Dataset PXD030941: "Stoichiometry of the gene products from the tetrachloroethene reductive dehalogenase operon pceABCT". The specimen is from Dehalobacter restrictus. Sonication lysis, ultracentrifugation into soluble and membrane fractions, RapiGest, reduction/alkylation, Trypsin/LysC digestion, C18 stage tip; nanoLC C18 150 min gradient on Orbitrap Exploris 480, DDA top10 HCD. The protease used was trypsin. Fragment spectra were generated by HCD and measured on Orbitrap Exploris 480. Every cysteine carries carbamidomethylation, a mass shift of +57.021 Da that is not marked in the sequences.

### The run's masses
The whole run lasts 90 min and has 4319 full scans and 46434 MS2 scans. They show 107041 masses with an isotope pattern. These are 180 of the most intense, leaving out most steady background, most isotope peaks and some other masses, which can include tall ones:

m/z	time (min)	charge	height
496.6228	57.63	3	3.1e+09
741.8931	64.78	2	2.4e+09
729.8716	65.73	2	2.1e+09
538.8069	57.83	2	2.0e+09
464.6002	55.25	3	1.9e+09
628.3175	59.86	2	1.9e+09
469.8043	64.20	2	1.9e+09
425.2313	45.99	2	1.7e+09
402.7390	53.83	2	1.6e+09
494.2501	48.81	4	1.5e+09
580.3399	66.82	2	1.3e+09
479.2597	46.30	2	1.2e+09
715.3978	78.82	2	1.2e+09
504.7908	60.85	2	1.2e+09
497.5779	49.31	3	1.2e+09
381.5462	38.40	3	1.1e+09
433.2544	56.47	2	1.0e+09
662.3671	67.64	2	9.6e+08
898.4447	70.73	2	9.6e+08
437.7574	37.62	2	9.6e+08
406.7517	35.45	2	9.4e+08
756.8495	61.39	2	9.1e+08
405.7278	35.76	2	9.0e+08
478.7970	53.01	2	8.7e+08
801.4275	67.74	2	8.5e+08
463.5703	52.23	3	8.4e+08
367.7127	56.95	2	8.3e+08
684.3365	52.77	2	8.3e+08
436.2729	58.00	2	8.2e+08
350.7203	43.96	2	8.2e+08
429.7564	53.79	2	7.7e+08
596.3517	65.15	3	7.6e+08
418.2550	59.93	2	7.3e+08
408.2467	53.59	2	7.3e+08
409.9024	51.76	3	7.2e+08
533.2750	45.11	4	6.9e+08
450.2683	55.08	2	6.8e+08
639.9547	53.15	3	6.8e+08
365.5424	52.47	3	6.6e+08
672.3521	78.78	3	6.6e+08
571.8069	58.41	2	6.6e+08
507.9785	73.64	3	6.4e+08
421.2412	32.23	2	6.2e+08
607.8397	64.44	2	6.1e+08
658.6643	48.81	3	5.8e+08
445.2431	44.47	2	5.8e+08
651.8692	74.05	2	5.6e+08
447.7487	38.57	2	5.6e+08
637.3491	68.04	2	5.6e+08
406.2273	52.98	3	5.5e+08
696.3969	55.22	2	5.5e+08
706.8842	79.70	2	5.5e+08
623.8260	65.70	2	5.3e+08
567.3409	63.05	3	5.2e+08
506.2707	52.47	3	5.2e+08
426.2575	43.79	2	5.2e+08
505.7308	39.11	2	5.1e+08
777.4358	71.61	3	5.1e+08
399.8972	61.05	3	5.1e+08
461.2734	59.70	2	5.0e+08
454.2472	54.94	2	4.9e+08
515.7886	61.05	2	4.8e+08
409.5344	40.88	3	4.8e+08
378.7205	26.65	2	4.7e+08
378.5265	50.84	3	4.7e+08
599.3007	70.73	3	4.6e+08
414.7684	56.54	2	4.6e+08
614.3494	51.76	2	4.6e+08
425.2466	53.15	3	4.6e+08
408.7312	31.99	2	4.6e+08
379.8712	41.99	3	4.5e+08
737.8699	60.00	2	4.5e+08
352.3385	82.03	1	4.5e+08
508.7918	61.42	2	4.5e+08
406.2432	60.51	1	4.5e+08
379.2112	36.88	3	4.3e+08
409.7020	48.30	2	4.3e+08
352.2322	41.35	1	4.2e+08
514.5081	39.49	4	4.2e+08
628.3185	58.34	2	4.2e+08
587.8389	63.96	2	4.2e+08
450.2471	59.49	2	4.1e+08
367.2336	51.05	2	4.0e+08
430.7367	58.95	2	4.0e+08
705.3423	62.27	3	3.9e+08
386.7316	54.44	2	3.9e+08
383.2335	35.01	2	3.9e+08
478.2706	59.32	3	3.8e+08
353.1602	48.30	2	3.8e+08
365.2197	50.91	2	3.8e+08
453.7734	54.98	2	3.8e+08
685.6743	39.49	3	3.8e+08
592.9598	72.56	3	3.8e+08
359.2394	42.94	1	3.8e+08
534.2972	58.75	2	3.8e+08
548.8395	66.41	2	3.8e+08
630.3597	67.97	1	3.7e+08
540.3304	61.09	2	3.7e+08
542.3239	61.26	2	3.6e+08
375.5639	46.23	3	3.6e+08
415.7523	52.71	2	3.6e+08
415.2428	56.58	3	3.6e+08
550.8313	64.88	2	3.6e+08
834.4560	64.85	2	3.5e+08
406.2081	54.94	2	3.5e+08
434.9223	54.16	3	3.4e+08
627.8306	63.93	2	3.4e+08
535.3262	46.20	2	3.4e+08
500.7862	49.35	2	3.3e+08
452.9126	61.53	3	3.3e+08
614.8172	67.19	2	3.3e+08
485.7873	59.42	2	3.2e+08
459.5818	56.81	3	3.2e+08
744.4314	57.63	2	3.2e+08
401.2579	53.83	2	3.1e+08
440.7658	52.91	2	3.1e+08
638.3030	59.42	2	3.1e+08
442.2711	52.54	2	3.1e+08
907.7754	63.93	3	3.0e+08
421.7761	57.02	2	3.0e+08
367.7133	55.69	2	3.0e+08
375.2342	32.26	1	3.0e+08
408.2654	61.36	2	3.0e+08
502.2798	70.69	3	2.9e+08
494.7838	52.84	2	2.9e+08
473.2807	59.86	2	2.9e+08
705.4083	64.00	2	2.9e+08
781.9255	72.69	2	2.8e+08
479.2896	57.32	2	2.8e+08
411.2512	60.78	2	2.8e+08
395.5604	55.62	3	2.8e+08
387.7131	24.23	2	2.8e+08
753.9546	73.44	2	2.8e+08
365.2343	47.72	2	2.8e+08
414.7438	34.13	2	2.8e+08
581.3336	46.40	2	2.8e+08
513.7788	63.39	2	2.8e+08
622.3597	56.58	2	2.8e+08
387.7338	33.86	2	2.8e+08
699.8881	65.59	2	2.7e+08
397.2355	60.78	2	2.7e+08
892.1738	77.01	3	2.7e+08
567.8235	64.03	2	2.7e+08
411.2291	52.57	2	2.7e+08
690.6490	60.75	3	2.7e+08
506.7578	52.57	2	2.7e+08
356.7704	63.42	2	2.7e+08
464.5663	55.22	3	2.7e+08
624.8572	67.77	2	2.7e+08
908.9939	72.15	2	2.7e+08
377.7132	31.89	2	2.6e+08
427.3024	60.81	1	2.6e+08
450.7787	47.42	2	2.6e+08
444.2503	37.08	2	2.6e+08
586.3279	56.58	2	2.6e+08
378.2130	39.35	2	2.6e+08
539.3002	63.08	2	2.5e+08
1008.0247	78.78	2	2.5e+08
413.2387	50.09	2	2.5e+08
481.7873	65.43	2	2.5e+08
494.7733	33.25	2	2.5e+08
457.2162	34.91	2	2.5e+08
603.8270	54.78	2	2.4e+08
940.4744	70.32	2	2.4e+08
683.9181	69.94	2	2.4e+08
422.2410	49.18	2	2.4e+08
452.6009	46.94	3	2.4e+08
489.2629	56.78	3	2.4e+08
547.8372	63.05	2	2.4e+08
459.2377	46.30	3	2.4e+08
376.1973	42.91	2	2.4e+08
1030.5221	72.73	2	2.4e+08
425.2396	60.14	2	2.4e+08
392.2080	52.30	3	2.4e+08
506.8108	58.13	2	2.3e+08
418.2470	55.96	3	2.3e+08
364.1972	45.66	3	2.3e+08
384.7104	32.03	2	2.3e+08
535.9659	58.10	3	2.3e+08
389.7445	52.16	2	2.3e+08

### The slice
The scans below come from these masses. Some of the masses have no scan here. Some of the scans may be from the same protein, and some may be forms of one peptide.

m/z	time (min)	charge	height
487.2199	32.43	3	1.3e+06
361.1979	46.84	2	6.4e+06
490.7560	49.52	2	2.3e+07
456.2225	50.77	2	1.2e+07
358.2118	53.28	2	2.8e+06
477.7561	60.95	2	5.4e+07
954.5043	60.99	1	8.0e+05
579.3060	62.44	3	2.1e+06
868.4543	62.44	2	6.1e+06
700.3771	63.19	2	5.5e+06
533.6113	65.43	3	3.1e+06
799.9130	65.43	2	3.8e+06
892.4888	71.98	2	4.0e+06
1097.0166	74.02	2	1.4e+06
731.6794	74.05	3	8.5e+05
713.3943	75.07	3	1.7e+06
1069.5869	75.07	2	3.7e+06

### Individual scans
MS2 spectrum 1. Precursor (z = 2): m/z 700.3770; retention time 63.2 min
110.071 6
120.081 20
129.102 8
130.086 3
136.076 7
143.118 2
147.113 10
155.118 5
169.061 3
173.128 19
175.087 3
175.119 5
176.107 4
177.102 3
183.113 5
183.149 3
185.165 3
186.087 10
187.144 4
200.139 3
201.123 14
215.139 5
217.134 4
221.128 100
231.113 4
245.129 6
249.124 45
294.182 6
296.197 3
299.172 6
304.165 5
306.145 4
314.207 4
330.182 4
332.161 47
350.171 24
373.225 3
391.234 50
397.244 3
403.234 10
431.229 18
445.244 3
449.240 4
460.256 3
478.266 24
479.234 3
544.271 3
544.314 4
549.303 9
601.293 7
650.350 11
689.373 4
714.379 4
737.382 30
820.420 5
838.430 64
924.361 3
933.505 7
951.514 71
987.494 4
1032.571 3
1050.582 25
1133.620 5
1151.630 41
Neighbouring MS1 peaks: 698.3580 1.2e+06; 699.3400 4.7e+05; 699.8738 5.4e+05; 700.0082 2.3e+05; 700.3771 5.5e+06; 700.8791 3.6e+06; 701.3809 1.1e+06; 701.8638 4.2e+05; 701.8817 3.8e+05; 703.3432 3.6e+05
Candidates:
* TFTVLTSTASPFK [0.99]
What each peak is: 120.081: immonium F, 129.102: y(1)-H2O, 130.086: y(1)-NH3, 147.113: y(1), 173.128: int. TV-CO, 183.113: int. TV-H2O, 187.144: int. LT-CO, 201.123: int. TV, 215.139: int. LT, 217.134: int. PF-CO, 221.128: a(2), 231.113: b(2)-H2O, 245.129: int. PF, 249.124: b(2), 294.182: y(2), 296.197: int. TVL-H2O, 314.207: int. TVL, 332.161: b(3)-H2O, 350.171: b(3), 373.225: y(3)-H2O, 391.234: y(3), 431.229: b(4)-H2O, 449.240: b(4), 460.256: y(4)-H2O, 478.266: y(4), 544.314: b(5)-H2O, 549.303: y(5), 650.350: y(6), 737.382: y(7), 820.420: y(8)-H2O, 838.430: y(8), 933.505: y(9)-H2O, 951.514: y(9), 1032.571: y(10)-H2O, 1050.582: y(10), 1133.620: y(11)-H2O, 1151.630: y(11)

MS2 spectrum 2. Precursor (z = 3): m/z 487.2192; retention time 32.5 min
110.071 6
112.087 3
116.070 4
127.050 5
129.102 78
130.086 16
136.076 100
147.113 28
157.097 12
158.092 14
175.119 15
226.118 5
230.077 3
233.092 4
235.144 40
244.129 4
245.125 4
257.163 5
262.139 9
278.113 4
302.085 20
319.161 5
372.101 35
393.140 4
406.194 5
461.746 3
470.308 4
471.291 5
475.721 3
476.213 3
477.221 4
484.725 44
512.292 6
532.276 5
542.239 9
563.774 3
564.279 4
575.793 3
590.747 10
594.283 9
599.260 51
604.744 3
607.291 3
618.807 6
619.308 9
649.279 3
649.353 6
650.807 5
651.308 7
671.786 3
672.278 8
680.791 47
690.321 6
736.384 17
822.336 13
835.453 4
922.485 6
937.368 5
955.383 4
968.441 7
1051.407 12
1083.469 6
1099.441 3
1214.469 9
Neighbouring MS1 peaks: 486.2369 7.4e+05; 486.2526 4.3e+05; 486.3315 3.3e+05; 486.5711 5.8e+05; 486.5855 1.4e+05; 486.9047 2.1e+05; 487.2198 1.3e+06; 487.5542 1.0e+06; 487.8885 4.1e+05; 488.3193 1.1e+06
Candidates:
* VYNDYRENSGDK [0.99]
What each peak is: 112.087: immonium R-NH3, 129.102: y(1)-H2O, 130.086: y(1)-NH3, 136.076: immonium Y, 147.113: y(1), 230.077: int. ND, 235.144: a(2), 244.129: y(2)-H2O, 245.125: b(2)-H2O, 262.139: y(2), 278.113: int. YN, 319.161: y(3), 393.140: int. YND, 406.194: y(4), 475.721: y(8)-H2O 2+, 476.213: y(8)-NH3 2+, 484.725: y(8) 2+, 542.239: y(9) 2+, 599.260: y(10) 2+, 649.279: y(6), 671.786: y(11)-H2O 2+, 672.278: y(11)-NH3 2+, 680.791: y(11) 2+, 968.441: y(8), 1083.469: y(9)
Likely also present: GVSSGM[Oxidation]SVSHSHIR, 3+, precursor 486.24. Ions: 157.097: b(2), 175.119: y(1), 512.292: y(4), 649.353: y(5), 736.384: y(6), 835.453: y(7), 922.485: y(8)

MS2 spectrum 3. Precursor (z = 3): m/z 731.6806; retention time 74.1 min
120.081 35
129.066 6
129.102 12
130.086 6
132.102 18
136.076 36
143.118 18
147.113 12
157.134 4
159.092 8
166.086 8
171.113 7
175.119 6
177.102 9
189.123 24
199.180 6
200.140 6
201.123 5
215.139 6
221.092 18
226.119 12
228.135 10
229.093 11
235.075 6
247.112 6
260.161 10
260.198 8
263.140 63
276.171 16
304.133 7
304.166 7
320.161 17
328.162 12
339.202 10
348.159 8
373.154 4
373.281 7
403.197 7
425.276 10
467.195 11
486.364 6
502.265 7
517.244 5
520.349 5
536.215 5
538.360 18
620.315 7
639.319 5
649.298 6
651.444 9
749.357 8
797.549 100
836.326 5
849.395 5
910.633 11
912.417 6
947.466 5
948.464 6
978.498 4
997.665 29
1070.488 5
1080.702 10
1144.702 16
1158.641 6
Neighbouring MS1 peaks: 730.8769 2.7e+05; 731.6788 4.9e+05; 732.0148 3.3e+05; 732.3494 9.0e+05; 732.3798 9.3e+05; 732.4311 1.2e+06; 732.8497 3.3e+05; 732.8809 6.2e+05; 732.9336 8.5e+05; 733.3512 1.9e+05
Candidates:
* NNVLTDFFTAGTYESNRPF [0.90]
What each peak is: 120.081: immonium F, 136.076: immonium Y, 166.086: y(1), 229.093: b(2), 263.140: y(2), 320.161: int. FTA, 328.162: b(3), 620.315: y(5), 749.357: y(6), 912.417: y(7), 1070.488: y(9)

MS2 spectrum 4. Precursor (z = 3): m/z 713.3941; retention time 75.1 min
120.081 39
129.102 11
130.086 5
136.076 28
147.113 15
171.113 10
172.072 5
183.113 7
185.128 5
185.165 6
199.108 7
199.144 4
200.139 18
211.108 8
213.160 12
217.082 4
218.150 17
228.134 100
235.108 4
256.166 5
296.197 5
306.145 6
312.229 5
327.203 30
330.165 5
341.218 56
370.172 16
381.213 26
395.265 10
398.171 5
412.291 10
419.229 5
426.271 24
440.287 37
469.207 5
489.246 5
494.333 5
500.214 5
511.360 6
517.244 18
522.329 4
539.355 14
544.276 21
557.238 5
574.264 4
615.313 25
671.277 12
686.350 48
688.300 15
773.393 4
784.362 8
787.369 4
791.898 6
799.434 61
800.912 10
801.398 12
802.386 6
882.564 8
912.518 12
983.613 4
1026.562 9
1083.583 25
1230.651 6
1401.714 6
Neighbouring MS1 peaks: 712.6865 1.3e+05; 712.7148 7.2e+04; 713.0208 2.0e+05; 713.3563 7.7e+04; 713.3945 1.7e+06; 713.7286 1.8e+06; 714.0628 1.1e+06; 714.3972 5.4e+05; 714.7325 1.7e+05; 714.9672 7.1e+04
Candidates:
* INIVVPTGNFGNILAAYYAK [0.99]
What each peak is: 120.081: immonium F, 129.102: y(1)-H2O, 130.086: y(1)-NH3, 136.076: immonium Y, 147.113: y(1), 171.113: int. PT-CO, 172.072: int. GN, 185.128: int. LA, 185.165: int. IV-CO, 199.108: int. PT, 199.144: int. VV, 200.139: a(2), 211.108: b(2)-NH3, 213.160: int. IV, 218.150: y(2), 228.134: b(2), 235.108: int. AY, 256.166: int. LAA, 296.197: int. VVP, 306.145: int. AAY, 312.229: int. IVV, 327.203: int. NIV, 341.218: b(3), 370.172: int. PTGN, 381.213: y(3), 398.171: int. AYY, 412.291: a(4), 419.229: int. LAAY, 426.271: int. NIVV, 440.287: b(4), 469.207: int. AAYY, 511.360: a(5), 517.244: int. PTGNF, 522.329: b(5)-NH3, 539.355: b(5), 544.276: y(4), 574.264: int. PTGNFG, 615.313: y(5), 686.350: y(6), 791.898: y(15)-NH3 2+, 799.434: y(7), 912.518: y(8), 1026.562: y(9), 1083.583: y(10), 1230.651: y(11), 1401.714: y(13)

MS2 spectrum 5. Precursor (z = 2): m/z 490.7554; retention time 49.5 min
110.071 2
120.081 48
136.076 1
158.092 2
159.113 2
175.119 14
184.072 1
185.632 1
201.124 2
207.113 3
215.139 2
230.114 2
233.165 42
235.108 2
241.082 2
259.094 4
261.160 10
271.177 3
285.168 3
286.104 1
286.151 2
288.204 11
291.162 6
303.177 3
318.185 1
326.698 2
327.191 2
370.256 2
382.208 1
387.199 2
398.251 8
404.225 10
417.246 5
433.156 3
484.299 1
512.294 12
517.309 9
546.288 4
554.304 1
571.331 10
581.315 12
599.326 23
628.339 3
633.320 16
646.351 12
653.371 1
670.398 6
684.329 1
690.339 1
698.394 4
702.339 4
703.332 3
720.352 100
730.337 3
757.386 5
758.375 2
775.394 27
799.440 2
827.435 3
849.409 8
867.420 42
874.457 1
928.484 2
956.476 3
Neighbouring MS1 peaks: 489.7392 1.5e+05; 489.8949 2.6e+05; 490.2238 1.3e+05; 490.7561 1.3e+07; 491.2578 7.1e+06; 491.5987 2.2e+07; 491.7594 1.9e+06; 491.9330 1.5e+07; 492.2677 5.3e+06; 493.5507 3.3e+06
Candidates:
* IFSSEELR [0.99]
What each peak is: 120.081: immonium F, 158.092: y(1)-NH3, 175.119: y(1), 207.113: int. FS-CO, 233.165: a(2), 235.108: int. FS, 241.082: int. EE-H2O, 259.094: int. EE, 261.160: b(2), 271.177: y(2)-NH3, 288.204: y(2), 417.246: y(3), 433.156: int. SSEE, 546.288: y(4), 633.320: y(5), 702.339: y(6)-H2O, 703.332: y(6)-NH3, 720.352: y(6), 849.409: y(7)-H2O, 867.420: y(7)
Likely also present: RAGINSVEELTQR, 3+, precursor 491.60. Ions: 285.168: b(3), 303.177: y(2), 398.251: b(4), 404.225: y(3), 512.294: b(5), 517.309: y(4), 599.326: b(6), 646.351: y(5), 698.394: b(7), 775.394: y(6), 827.435: b(8), 874.457: y(7), 956.476: b(9)

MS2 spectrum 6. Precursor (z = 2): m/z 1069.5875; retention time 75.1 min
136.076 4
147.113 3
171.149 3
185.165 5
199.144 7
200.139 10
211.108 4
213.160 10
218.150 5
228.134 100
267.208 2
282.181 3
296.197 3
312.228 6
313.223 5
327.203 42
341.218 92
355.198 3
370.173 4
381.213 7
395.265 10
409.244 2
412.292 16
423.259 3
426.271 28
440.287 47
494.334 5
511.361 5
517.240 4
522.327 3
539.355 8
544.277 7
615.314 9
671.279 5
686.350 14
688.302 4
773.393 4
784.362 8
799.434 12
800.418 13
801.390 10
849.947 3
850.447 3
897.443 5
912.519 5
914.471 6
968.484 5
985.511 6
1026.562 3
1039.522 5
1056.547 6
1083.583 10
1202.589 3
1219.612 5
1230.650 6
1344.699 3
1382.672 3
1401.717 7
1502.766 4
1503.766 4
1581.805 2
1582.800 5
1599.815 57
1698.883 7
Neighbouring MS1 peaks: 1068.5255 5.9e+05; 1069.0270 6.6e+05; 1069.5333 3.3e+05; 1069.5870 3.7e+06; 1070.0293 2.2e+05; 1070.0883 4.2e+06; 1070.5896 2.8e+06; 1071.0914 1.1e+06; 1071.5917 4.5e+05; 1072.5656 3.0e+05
The same neutral mass as scan 4, at another charge and at about the same time. Shared peaks include that scan's y(5), y(6), y(7), y(8), y(9), y(10), y(11) and y(13).
Candidates:
* INIVVPTGNFGNILAAYYAK [0.99]
What each peak is: 136.076: immonium Y, 147.113: y(1), 171.149: int. VV-CO, 185.165: int. IV-CO, 199.144: int. VV, 200.139: a(2), 211.108: b(2)-NH3, 213.160: int. IV, 218.150: y(2), 228.134: b(2), 296.197: int. VVP, 312.228: int. IVV, 313.223: a(3), 327.203: int. NIV, 341.218: b(3), 355.198: int. VPTG, 370.173: int. PTGN, 381.213: y(3), 412.292: a(4), 423.259: b(4)-NH3, 426.271: int. NIVV, 440.287: b(4), 511.361: a(5), 517.240: int. PTGNF, 522.327: b(5)-NH3, 539.355: b(5), 544.277: y(4), 615.314: y(5), 686.350: y(6), 799.434: y(7), 800.418: y(15) 2+, 849.947: y(16) 2+, 850.447: y(16) 2+ isotope, 912.519: y(8), 1026.562: y(9), 1083.583: y(10), 1230.650: y(11), 1344.699: y(12), 1401.717: y(13), 1502.766: y(14), 1503.766: y(14) isotope, 1581.805: y(15)-H2O, 1582.800: y(15)-NH3, 1599.815: y(15), 1698.883: y(16)

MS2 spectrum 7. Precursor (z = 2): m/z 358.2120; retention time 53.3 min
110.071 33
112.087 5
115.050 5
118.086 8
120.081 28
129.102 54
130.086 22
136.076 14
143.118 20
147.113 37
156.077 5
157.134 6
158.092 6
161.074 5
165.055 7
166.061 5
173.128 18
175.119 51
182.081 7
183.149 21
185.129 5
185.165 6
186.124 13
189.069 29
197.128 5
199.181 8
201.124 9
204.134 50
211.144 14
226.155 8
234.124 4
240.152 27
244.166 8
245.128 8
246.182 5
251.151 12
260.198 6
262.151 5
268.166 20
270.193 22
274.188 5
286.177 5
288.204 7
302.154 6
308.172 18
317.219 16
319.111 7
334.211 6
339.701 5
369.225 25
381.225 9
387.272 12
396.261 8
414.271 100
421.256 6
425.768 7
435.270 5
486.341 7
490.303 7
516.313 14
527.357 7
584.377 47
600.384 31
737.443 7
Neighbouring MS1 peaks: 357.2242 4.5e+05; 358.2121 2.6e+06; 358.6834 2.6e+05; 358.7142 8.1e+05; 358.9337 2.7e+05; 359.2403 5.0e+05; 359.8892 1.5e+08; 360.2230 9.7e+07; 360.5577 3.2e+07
Candidates:
* MGLPLGK [0.99]
What each peak is: 129.102: y(1)-H2O, 130.086: y(1)-NH3, 147.113: y(1), 161.074: a(2), 186.124: y(2)-H2O, 189.069: b(2), 204.134: y(2), 268.166: int. GLP, 302.154: b(3), 317.219: y(3), 396.261: y(4)-H2O, 414.271: y(4), 527.357: y(5), 584.377: y(6)

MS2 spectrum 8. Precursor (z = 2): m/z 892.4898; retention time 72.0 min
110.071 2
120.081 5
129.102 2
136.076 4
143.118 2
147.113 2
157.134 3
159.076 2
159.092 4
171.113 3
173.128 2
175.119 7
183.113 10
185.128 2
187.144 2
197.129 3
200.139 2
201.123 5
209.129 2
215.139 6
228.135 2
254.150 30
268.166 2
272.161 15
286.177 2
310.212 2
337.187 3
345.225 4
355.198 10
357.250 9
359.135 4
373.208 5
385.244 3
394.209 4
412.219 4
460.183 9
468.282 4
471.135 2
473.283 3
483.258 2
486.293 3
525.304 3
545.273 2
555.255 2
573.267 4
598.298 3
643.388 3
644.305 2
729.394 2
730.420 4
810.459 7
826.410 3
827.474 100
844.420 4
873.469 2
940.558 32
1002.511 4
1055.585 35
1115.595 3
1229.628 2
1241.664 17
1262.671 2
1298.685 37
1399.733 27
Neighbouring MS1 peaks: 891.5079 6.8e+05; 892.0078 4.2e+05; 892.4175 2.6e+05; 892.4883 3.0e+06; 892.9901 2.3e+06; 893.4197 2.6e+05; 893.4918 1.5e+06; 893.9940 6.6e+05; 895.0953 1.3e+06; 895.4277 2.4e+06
Candidates:
* LSALTGWDIPSGLQGLR [0.99]
What each peak is: 143.118: int. GL-CO, 157.134: int. AL-CO, 159.076: int. SA, 159.092: immonium W, 171.113: int. GL, 173.128: a(2), 175.119: y(1), 183.113: b(2)-H2O, 185.128: int. AL, 187.144: int. LT-CO, 197.129: int. LT-H2O, 201.123: b(2), 215.139: int. LT, 254.150: b(3)-H2O, 268.166: int. ALT-H2O, 272.161: b(3), 286.177: int. ALT, 345.225: y(3), 355.198: int. IPSG, 357.250: a(4), 359.135: int. GWD, 373.208: int. SALT, 385.244: b(4), 460.183: int. TGWD, 468.282: b(5)-H2O, 473.283: y(4), 483.258: int. PSGLQ, 486.293: b(5), 525.304: b(6)-H2O, 643.388: y(6), 729.394: b(7), 730.420: y(7), 826.410: b(8)-H2O, 827.474: y(8), 844.420: b(8), 940.558: y(9), 1055.585: y(10), 1241.664: y(11), 1298.685: y(12), 1399.733: y(13)

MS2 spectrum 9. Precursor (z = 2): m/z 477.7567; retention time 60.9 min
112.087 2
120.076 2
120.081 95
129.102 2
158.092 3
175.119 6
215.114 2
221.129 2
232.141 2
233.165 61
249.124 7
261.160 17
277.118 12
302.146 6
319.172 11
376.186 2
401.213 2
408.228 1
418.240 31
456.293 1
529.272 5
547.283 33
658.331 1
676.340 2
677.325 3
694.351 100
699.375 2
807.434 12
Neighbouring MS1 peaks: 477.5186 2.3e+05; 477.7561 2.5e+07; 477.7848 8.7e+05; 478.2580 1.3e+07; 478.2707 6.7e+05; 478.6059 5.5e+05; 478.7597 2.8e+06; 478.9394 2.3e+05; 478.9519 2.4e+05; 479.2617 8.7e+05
Candidates:
* FLFEVSGR [0.99]
What each peak is: 112.087: immonium R-NH3, 120.081: immonium F, 158.092: y(1)-NH3, 175.119: y(1), 215.114: y(2)-NH3, 232.141: y(2), 233.165: a(2), 249.124: int. FE-CO, 261.160: b(2), 277.118: int. FE, 302.146: y(3)-NH3, 319.172: y(3), 376.186: int. FEV, 401.213: y(4)-NH3, 408.228: b(3), 418.240: y(4), 529.272: y(5)-H2O, 547.283: y(5), 676.340: y(6)-H2O, 677.325: y(6)-NH3, 694.351: y(6), 807.434: y(7)

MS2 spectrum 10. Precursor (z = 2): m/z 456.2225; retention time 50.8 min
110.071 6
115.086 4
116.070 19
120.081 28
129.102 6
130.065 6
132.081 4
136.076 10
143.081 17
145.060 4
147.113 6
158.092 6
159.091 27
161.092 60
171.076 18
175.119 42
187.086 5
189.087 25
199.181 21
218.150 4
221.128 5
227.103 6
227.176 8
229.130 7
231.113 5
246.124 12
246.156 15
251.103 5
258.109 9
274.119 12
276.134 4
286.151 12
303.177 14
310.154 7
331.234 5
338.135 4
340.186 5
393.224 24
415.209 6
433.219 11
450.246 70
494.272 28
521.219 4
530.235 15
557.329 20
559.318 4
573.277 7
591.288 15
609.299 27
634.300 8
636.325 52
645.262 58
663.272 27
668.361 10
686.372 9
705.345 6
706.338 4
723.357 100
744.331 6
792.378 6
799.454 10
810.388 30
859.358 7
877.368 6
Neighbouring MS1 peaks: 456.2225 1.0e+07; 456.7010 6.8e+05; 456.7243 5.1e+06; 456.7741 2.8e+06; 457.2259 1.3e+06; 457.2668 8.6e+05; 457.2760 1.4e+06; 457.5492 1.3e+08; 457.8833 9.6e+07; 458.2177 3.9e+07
Candidates:
* TSSWFQR [0.99]
What each peak is: 120.081: immonium F, 158.092: y(1)-NH3, 159.091: immonium W, 161.092: a(2), 171.076: b(2)-H2O, 175.119: y(1), 189.087: b(2), 246.124: int. SW-CO, 258.109: b(3)-H2O, 274.119: int. SW, 276.134: int. FQ, 286.151: y(2)-NH3, 303.177: y(2), 310.154: y(4)-NH3 2+, 433.219: y(3)-NH3, 450.246: y(3), 636.325: y(4), 705.345: y(5)-H2O, 723.357: y(5), 792.378: y(6)-H2O, 810.388: y(6)

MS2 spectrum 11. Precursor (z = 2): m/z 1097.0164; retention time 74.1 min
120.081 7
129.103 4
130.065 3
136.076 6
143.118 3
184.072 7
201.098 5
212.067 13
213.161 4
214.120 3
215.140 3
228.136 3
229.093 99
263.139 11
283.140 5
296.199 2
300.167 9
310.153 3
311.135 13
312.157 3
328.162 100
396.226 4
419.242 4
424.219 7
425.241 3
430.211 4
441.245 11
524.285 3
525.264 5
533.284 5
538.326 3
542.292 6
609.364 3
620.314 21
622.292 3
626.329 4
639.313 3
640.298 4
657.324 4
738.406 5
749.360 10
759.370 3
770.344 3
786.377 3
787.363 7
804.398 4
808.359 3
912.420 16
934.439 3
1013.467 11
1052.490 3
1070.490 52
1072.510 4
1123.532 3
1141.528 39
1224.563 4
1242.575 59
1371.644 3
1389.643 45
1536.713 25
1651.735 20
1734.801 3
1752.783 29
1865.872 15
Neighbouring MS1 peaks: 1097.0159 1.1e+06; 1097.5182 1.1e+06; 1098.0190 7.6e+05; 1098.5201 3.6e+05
The same neutral mass as scan 3, at another charge and at about the same time. The peaks in common include that scan's b(2), b(3), y(2), y(5), y(6), y(7) and y(9).
Candidates:
* NNVLTDFFTAGTYESNRPF [0.99]
What each peak is: 120.081: immonium F, 136.076: immonium Y, 201.098: a(2), 212.067: b(2)-NH3, 213.161: int. VL, 214.120: int. NV, 215.140: int. LT, 229.093: b(2), 263.139: y(2), 300.167: a(3), 310.153: b(3)-H2O, 311.135: b(3)-NH3, 328.162: b(3), 419.242: y(3), 424.219: b(4)-NH3, 441.245: b(4), 524.285: b(5)-H2O, 525.264: b(5)-NH3, 533.284: y(4), 542.292: b(5), 620.314: y(5), 639.313: b(6)-H2O, 640.298: b(6)-NH3, 657.324: b(6), 749.360: y(6), 786.377: b(7)-H2O, 787.363: b(7)-NH3, 912.420: y(7), 934.439: b(8)-NH3, 1013.467: y(8), 1070.490: y(9), 1123.532: b(10), 1141.528: y(10), 1224.563: y(11)-H2O, 1242.575: y(11), 1371.644: y(12)-H2O, 1389.643: y(12), 1536.713: y(13), 1651.735: y(14), 1752.783: y(15), 1865.872: y(16)

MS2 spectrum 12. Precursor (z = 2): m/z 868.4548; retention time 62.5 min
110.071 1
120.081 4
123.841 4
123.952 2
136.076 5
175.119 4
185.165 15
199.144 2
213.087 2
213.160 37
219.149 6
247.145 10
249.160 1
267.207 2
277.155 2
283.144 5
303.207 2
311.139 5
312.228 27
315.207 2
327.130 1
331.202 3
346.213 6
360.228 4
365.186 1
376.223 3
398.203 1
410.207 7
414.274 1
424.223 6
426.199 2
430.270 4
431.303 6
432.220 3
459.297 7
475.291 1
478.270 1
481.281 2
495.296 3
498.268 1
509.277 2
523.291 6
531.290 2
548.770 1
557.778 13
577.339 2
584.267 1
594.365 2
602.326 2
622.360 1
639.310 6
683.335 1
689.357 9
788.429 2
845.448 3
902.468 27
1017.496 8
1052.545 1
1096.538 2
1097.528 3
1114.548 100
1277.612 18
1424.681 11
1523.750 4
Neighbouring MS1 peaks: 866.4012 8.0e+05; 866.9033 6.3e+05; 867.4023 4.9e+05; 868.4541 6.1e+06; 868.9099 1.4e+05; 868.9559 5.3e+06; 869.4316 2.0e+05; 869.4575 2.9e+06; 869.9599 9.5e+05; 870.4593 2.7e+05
Candidates:
* IVVFYPDGGVSAVQER [0.99]
What each peak is: 120.081: immonium F, 136.076: immonium Y, 175.119: y(1), 185.165: a(2), 199.144: int. VV, 213.087: int. PD, 213.160: b(2), 219.149: int. VF-CO, 247.145: int. VF, 283.144: int. FY-CO, 311.139: int. FY, 312.228: b(3), 327.130: int. PDGG, 346.213: int. VVF, 410.207: int. VFY, 426.199: int. PDGGV, 431.303: a(4), 432.220: y(3), 459.297: b(4), 509.277: int. VVFY, 531.290: y(4), 548.770: y(11)-H2O 2+, 557.778: y(11) 2+, 594.365: a(5), 602.326: y(5), 622.360: b(5), 639.310: y(12) 2+, 689.357: y(6), 788.429: y(7), 845.448: y(8), 902.468: y(9), 1017.496: y(10), 1096.538: y(11)-H2O, 1097.528: y(11)-NH3, 1114.548: y(11), 1277.612: y(12), 1424.681: y(13), 1523.750: y(14)

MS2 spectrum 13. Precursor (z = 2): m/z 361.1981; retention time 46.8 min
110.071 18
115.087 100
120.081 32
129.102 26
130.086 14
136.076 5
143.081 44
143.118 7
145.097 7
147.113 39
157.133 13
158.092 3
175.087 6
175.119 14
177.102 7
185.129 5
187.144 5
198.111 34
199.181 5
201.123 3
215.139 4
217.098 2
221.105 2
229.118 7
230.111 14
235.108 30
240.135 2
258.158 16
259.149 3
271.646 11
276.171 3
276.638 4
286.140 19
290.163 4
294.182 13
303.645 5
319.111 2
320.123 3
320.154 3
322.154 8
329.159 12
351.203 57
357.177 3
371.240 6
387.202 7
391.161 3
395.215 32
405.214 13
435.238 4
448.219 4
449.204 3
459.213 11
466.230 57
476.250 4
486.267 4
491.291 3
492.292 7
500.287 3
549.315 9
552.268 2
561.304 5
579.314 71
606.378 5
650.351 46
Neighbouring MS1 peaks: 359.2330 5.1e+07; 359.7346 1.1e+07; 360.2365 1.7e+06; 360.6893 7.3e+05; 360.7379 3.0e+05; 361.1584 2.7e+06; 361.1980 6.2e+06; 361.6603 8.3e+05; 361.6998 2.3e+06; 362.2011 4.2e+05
Candidates:
* AALDGFK [0.99]
What each peak is: 115.087: a(2), 120.081: immonium F, 129.102: y(1)-H2O, 130.086: y(1)-NH3, 143.081: b(2), 147.113: y(1), 157.133: int. AL-CO, 185.129: int. AL, 201.123: int. LD-CO, 229.118: int. LD, 276.171: y(2)-H2O, 286.140: int. LDG, 290.163: y(5) 2+, 294.182: y(2), 320.123: int. DGF, 351.203: y(3), 357.177: int. ALDG, 448.219: y(4)-H2O, 449.204: y(4)-NH3, 466.230: y(4), 561.304: y(5)-H2O, 579.314: y(5), 650.351: y(6)

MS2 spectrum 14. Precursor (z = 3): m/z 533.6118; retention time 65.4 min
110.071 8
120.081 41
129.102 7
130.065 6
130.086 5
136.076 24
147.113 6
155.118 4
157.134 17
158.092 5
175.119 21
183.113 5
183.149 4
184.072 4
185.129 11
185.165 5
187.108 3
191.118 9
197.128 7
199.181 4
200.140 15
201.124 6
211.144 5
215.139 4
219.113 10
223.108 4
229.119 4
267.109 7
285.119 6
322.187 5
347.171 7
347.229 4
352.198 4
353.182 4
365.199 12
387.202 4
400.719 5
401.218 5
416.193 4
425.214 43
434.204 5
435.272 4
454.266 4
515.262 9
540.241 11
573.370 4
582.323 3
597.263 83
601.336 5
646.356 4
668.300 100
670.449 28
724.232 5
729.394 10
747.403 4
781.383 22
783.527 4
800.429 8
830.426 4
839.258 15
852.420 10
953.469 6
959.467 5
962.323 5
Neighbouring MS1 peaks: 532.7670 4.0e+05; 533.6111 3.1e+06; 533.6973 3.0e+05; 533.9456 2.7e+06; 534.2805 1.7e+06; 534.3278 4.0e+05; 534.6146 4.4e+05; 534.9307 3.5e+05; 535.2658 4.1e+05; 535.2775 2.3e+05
Candidates:
* FAQSVLTAIAGDSYR [0.99]
What each peak is: 120.081: immonium F, 136.076: immonium Y, 157.134: int. AI-CO, 158.092: y(1)-NH3, 175.119: y(1), 185.129: int. AI, 187.108: int. SV, 191.118: a(2), 197.128: int. LT-H2O, 215.139: int. LT, 219.113: b(2), 347.171: b(3), 416.193: b(4)-H2O, 425.214: y(3), 434.204: b(4), 515.262: b(5)-H2O, 540.241: y(4), 597.263: y(5), 646.356: b(6), 668.300: y(6), 729.394: b(7)-H2O, 747.403: b(7), 781.383: y(7), 800.429: b(8)-H2O, 852.420: y(8), 953.469: y(9)

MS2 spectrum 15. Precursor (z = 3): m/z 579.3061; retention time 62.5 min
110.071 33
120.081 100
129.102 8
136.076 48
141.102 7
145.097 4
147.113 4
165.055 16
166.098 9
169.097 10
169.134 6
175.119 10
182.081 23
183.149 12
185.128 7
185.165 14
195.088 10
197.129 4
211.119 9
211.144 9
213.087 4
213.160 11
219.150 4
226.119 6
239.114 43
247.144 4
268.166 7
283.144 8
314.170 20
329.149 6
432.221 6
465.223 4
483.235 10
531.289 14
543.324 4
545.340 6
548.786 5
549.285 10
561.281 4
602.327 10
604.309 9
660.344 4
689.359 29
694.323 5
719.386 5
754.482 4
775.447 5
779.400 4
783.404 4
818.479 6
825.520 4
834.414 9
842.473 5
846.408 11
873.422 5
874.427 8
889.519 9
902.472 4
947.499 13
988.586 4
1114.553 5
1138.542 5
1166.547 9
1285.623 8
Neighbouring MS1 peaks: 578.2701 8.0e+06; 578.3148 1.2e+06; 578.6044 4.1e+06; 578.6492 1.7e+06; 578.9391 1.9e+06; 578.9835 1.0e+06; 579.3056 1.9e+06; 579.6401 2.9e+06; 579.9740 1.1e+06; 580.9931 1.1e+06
The same neutral mass as scan 12, at another charge and at about the same time. The peaks in common include that scan's b(2), y(1), y(3), y(4), y(5), y(6), y(9) and y(11).
Candidates:
* IVVFYPDGGVSAVQER [0.99]
What each peak is: 120.081: immonium F, 136.076: immonium Y, 175.119: y(1), 185.165: a(2), 213.160: b(2), 432.221: y(3), 531.289: y(4), 602.327: y(5), 689.359: y(6), 902.472: y(9), 1114.553: y(11)

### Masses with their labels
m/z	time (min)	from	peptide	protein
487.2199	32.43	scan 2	VYNDYRENSGDK	Threonine synthase (A0A857DGA2)
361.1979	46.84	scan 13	AALDGFK	Threonine synthase (A0A857DGA2)
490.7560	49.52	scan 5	IFSSEELR	Threonine synthase (A0A857DGA2)
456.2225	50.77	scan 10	TSSWFQR	Threonine synthase (A0A857DGA2)
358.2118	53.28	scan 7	MGLPLGK	Threonine synthase (A0A857DGA2)
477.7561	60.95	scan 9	FLFEVSGR	Threonine synthase (A0A857DGA2)
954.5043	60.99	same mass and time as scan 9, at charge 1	FLFEVSGR	Threonine synthase (A0A857DGA2)
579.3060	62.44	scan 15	IVVFYPDGGVSAVQER	Threonine synthase (A0A857DGA2)
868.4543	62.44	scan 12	IVVFYPDGGVSAVQER	Threonine synthase (A0A857DGA2)
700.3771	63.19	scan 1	TFTVLTSTASPFK	Threonine synthase (A0A857DGA2)
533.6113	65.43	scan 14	FAQSVLTAIAGDSYR	Threonine synthase (A0A857DGA2)
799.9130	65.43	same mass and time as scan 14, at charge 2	FAQSVLTAIAGDSYR	Threonine synthase (A0A857DGA2)
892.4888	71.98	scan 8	LSALTGWDIPSGLQGLR	Threonine synthase (A0A857DGA2)
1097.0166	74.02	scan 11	NNVLTDFFTAGTYESNRPF	Threonine synthase (A0A857DGA2)
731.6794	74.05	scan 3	NNVLTDFFTAGTYESNRPF	Threonine synthase (A0A857DGA2)
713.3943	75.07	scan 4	INIVVPTGNFGNILAAYYAK	Threonine synthase (A0A857DGA2)
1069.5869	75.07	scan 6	INIVVPTGNFGNILAAYYAK	Threonine synthase (A0A857DGA2)

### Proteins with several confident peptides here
- Scans 1, 2, 3, 4, 5, 6, 7, 8, 9, 10, 11, 12, 13, 14 and 15: 12 peptides of Threonine synthase (GQ588_06535, A0A857DGA2). These scans cover residues 144-150, 157-172, 201-208, 255-274, 276-282, 290-308, 327-334, 339-345, 401-440 and 451-467 of its 493 residues.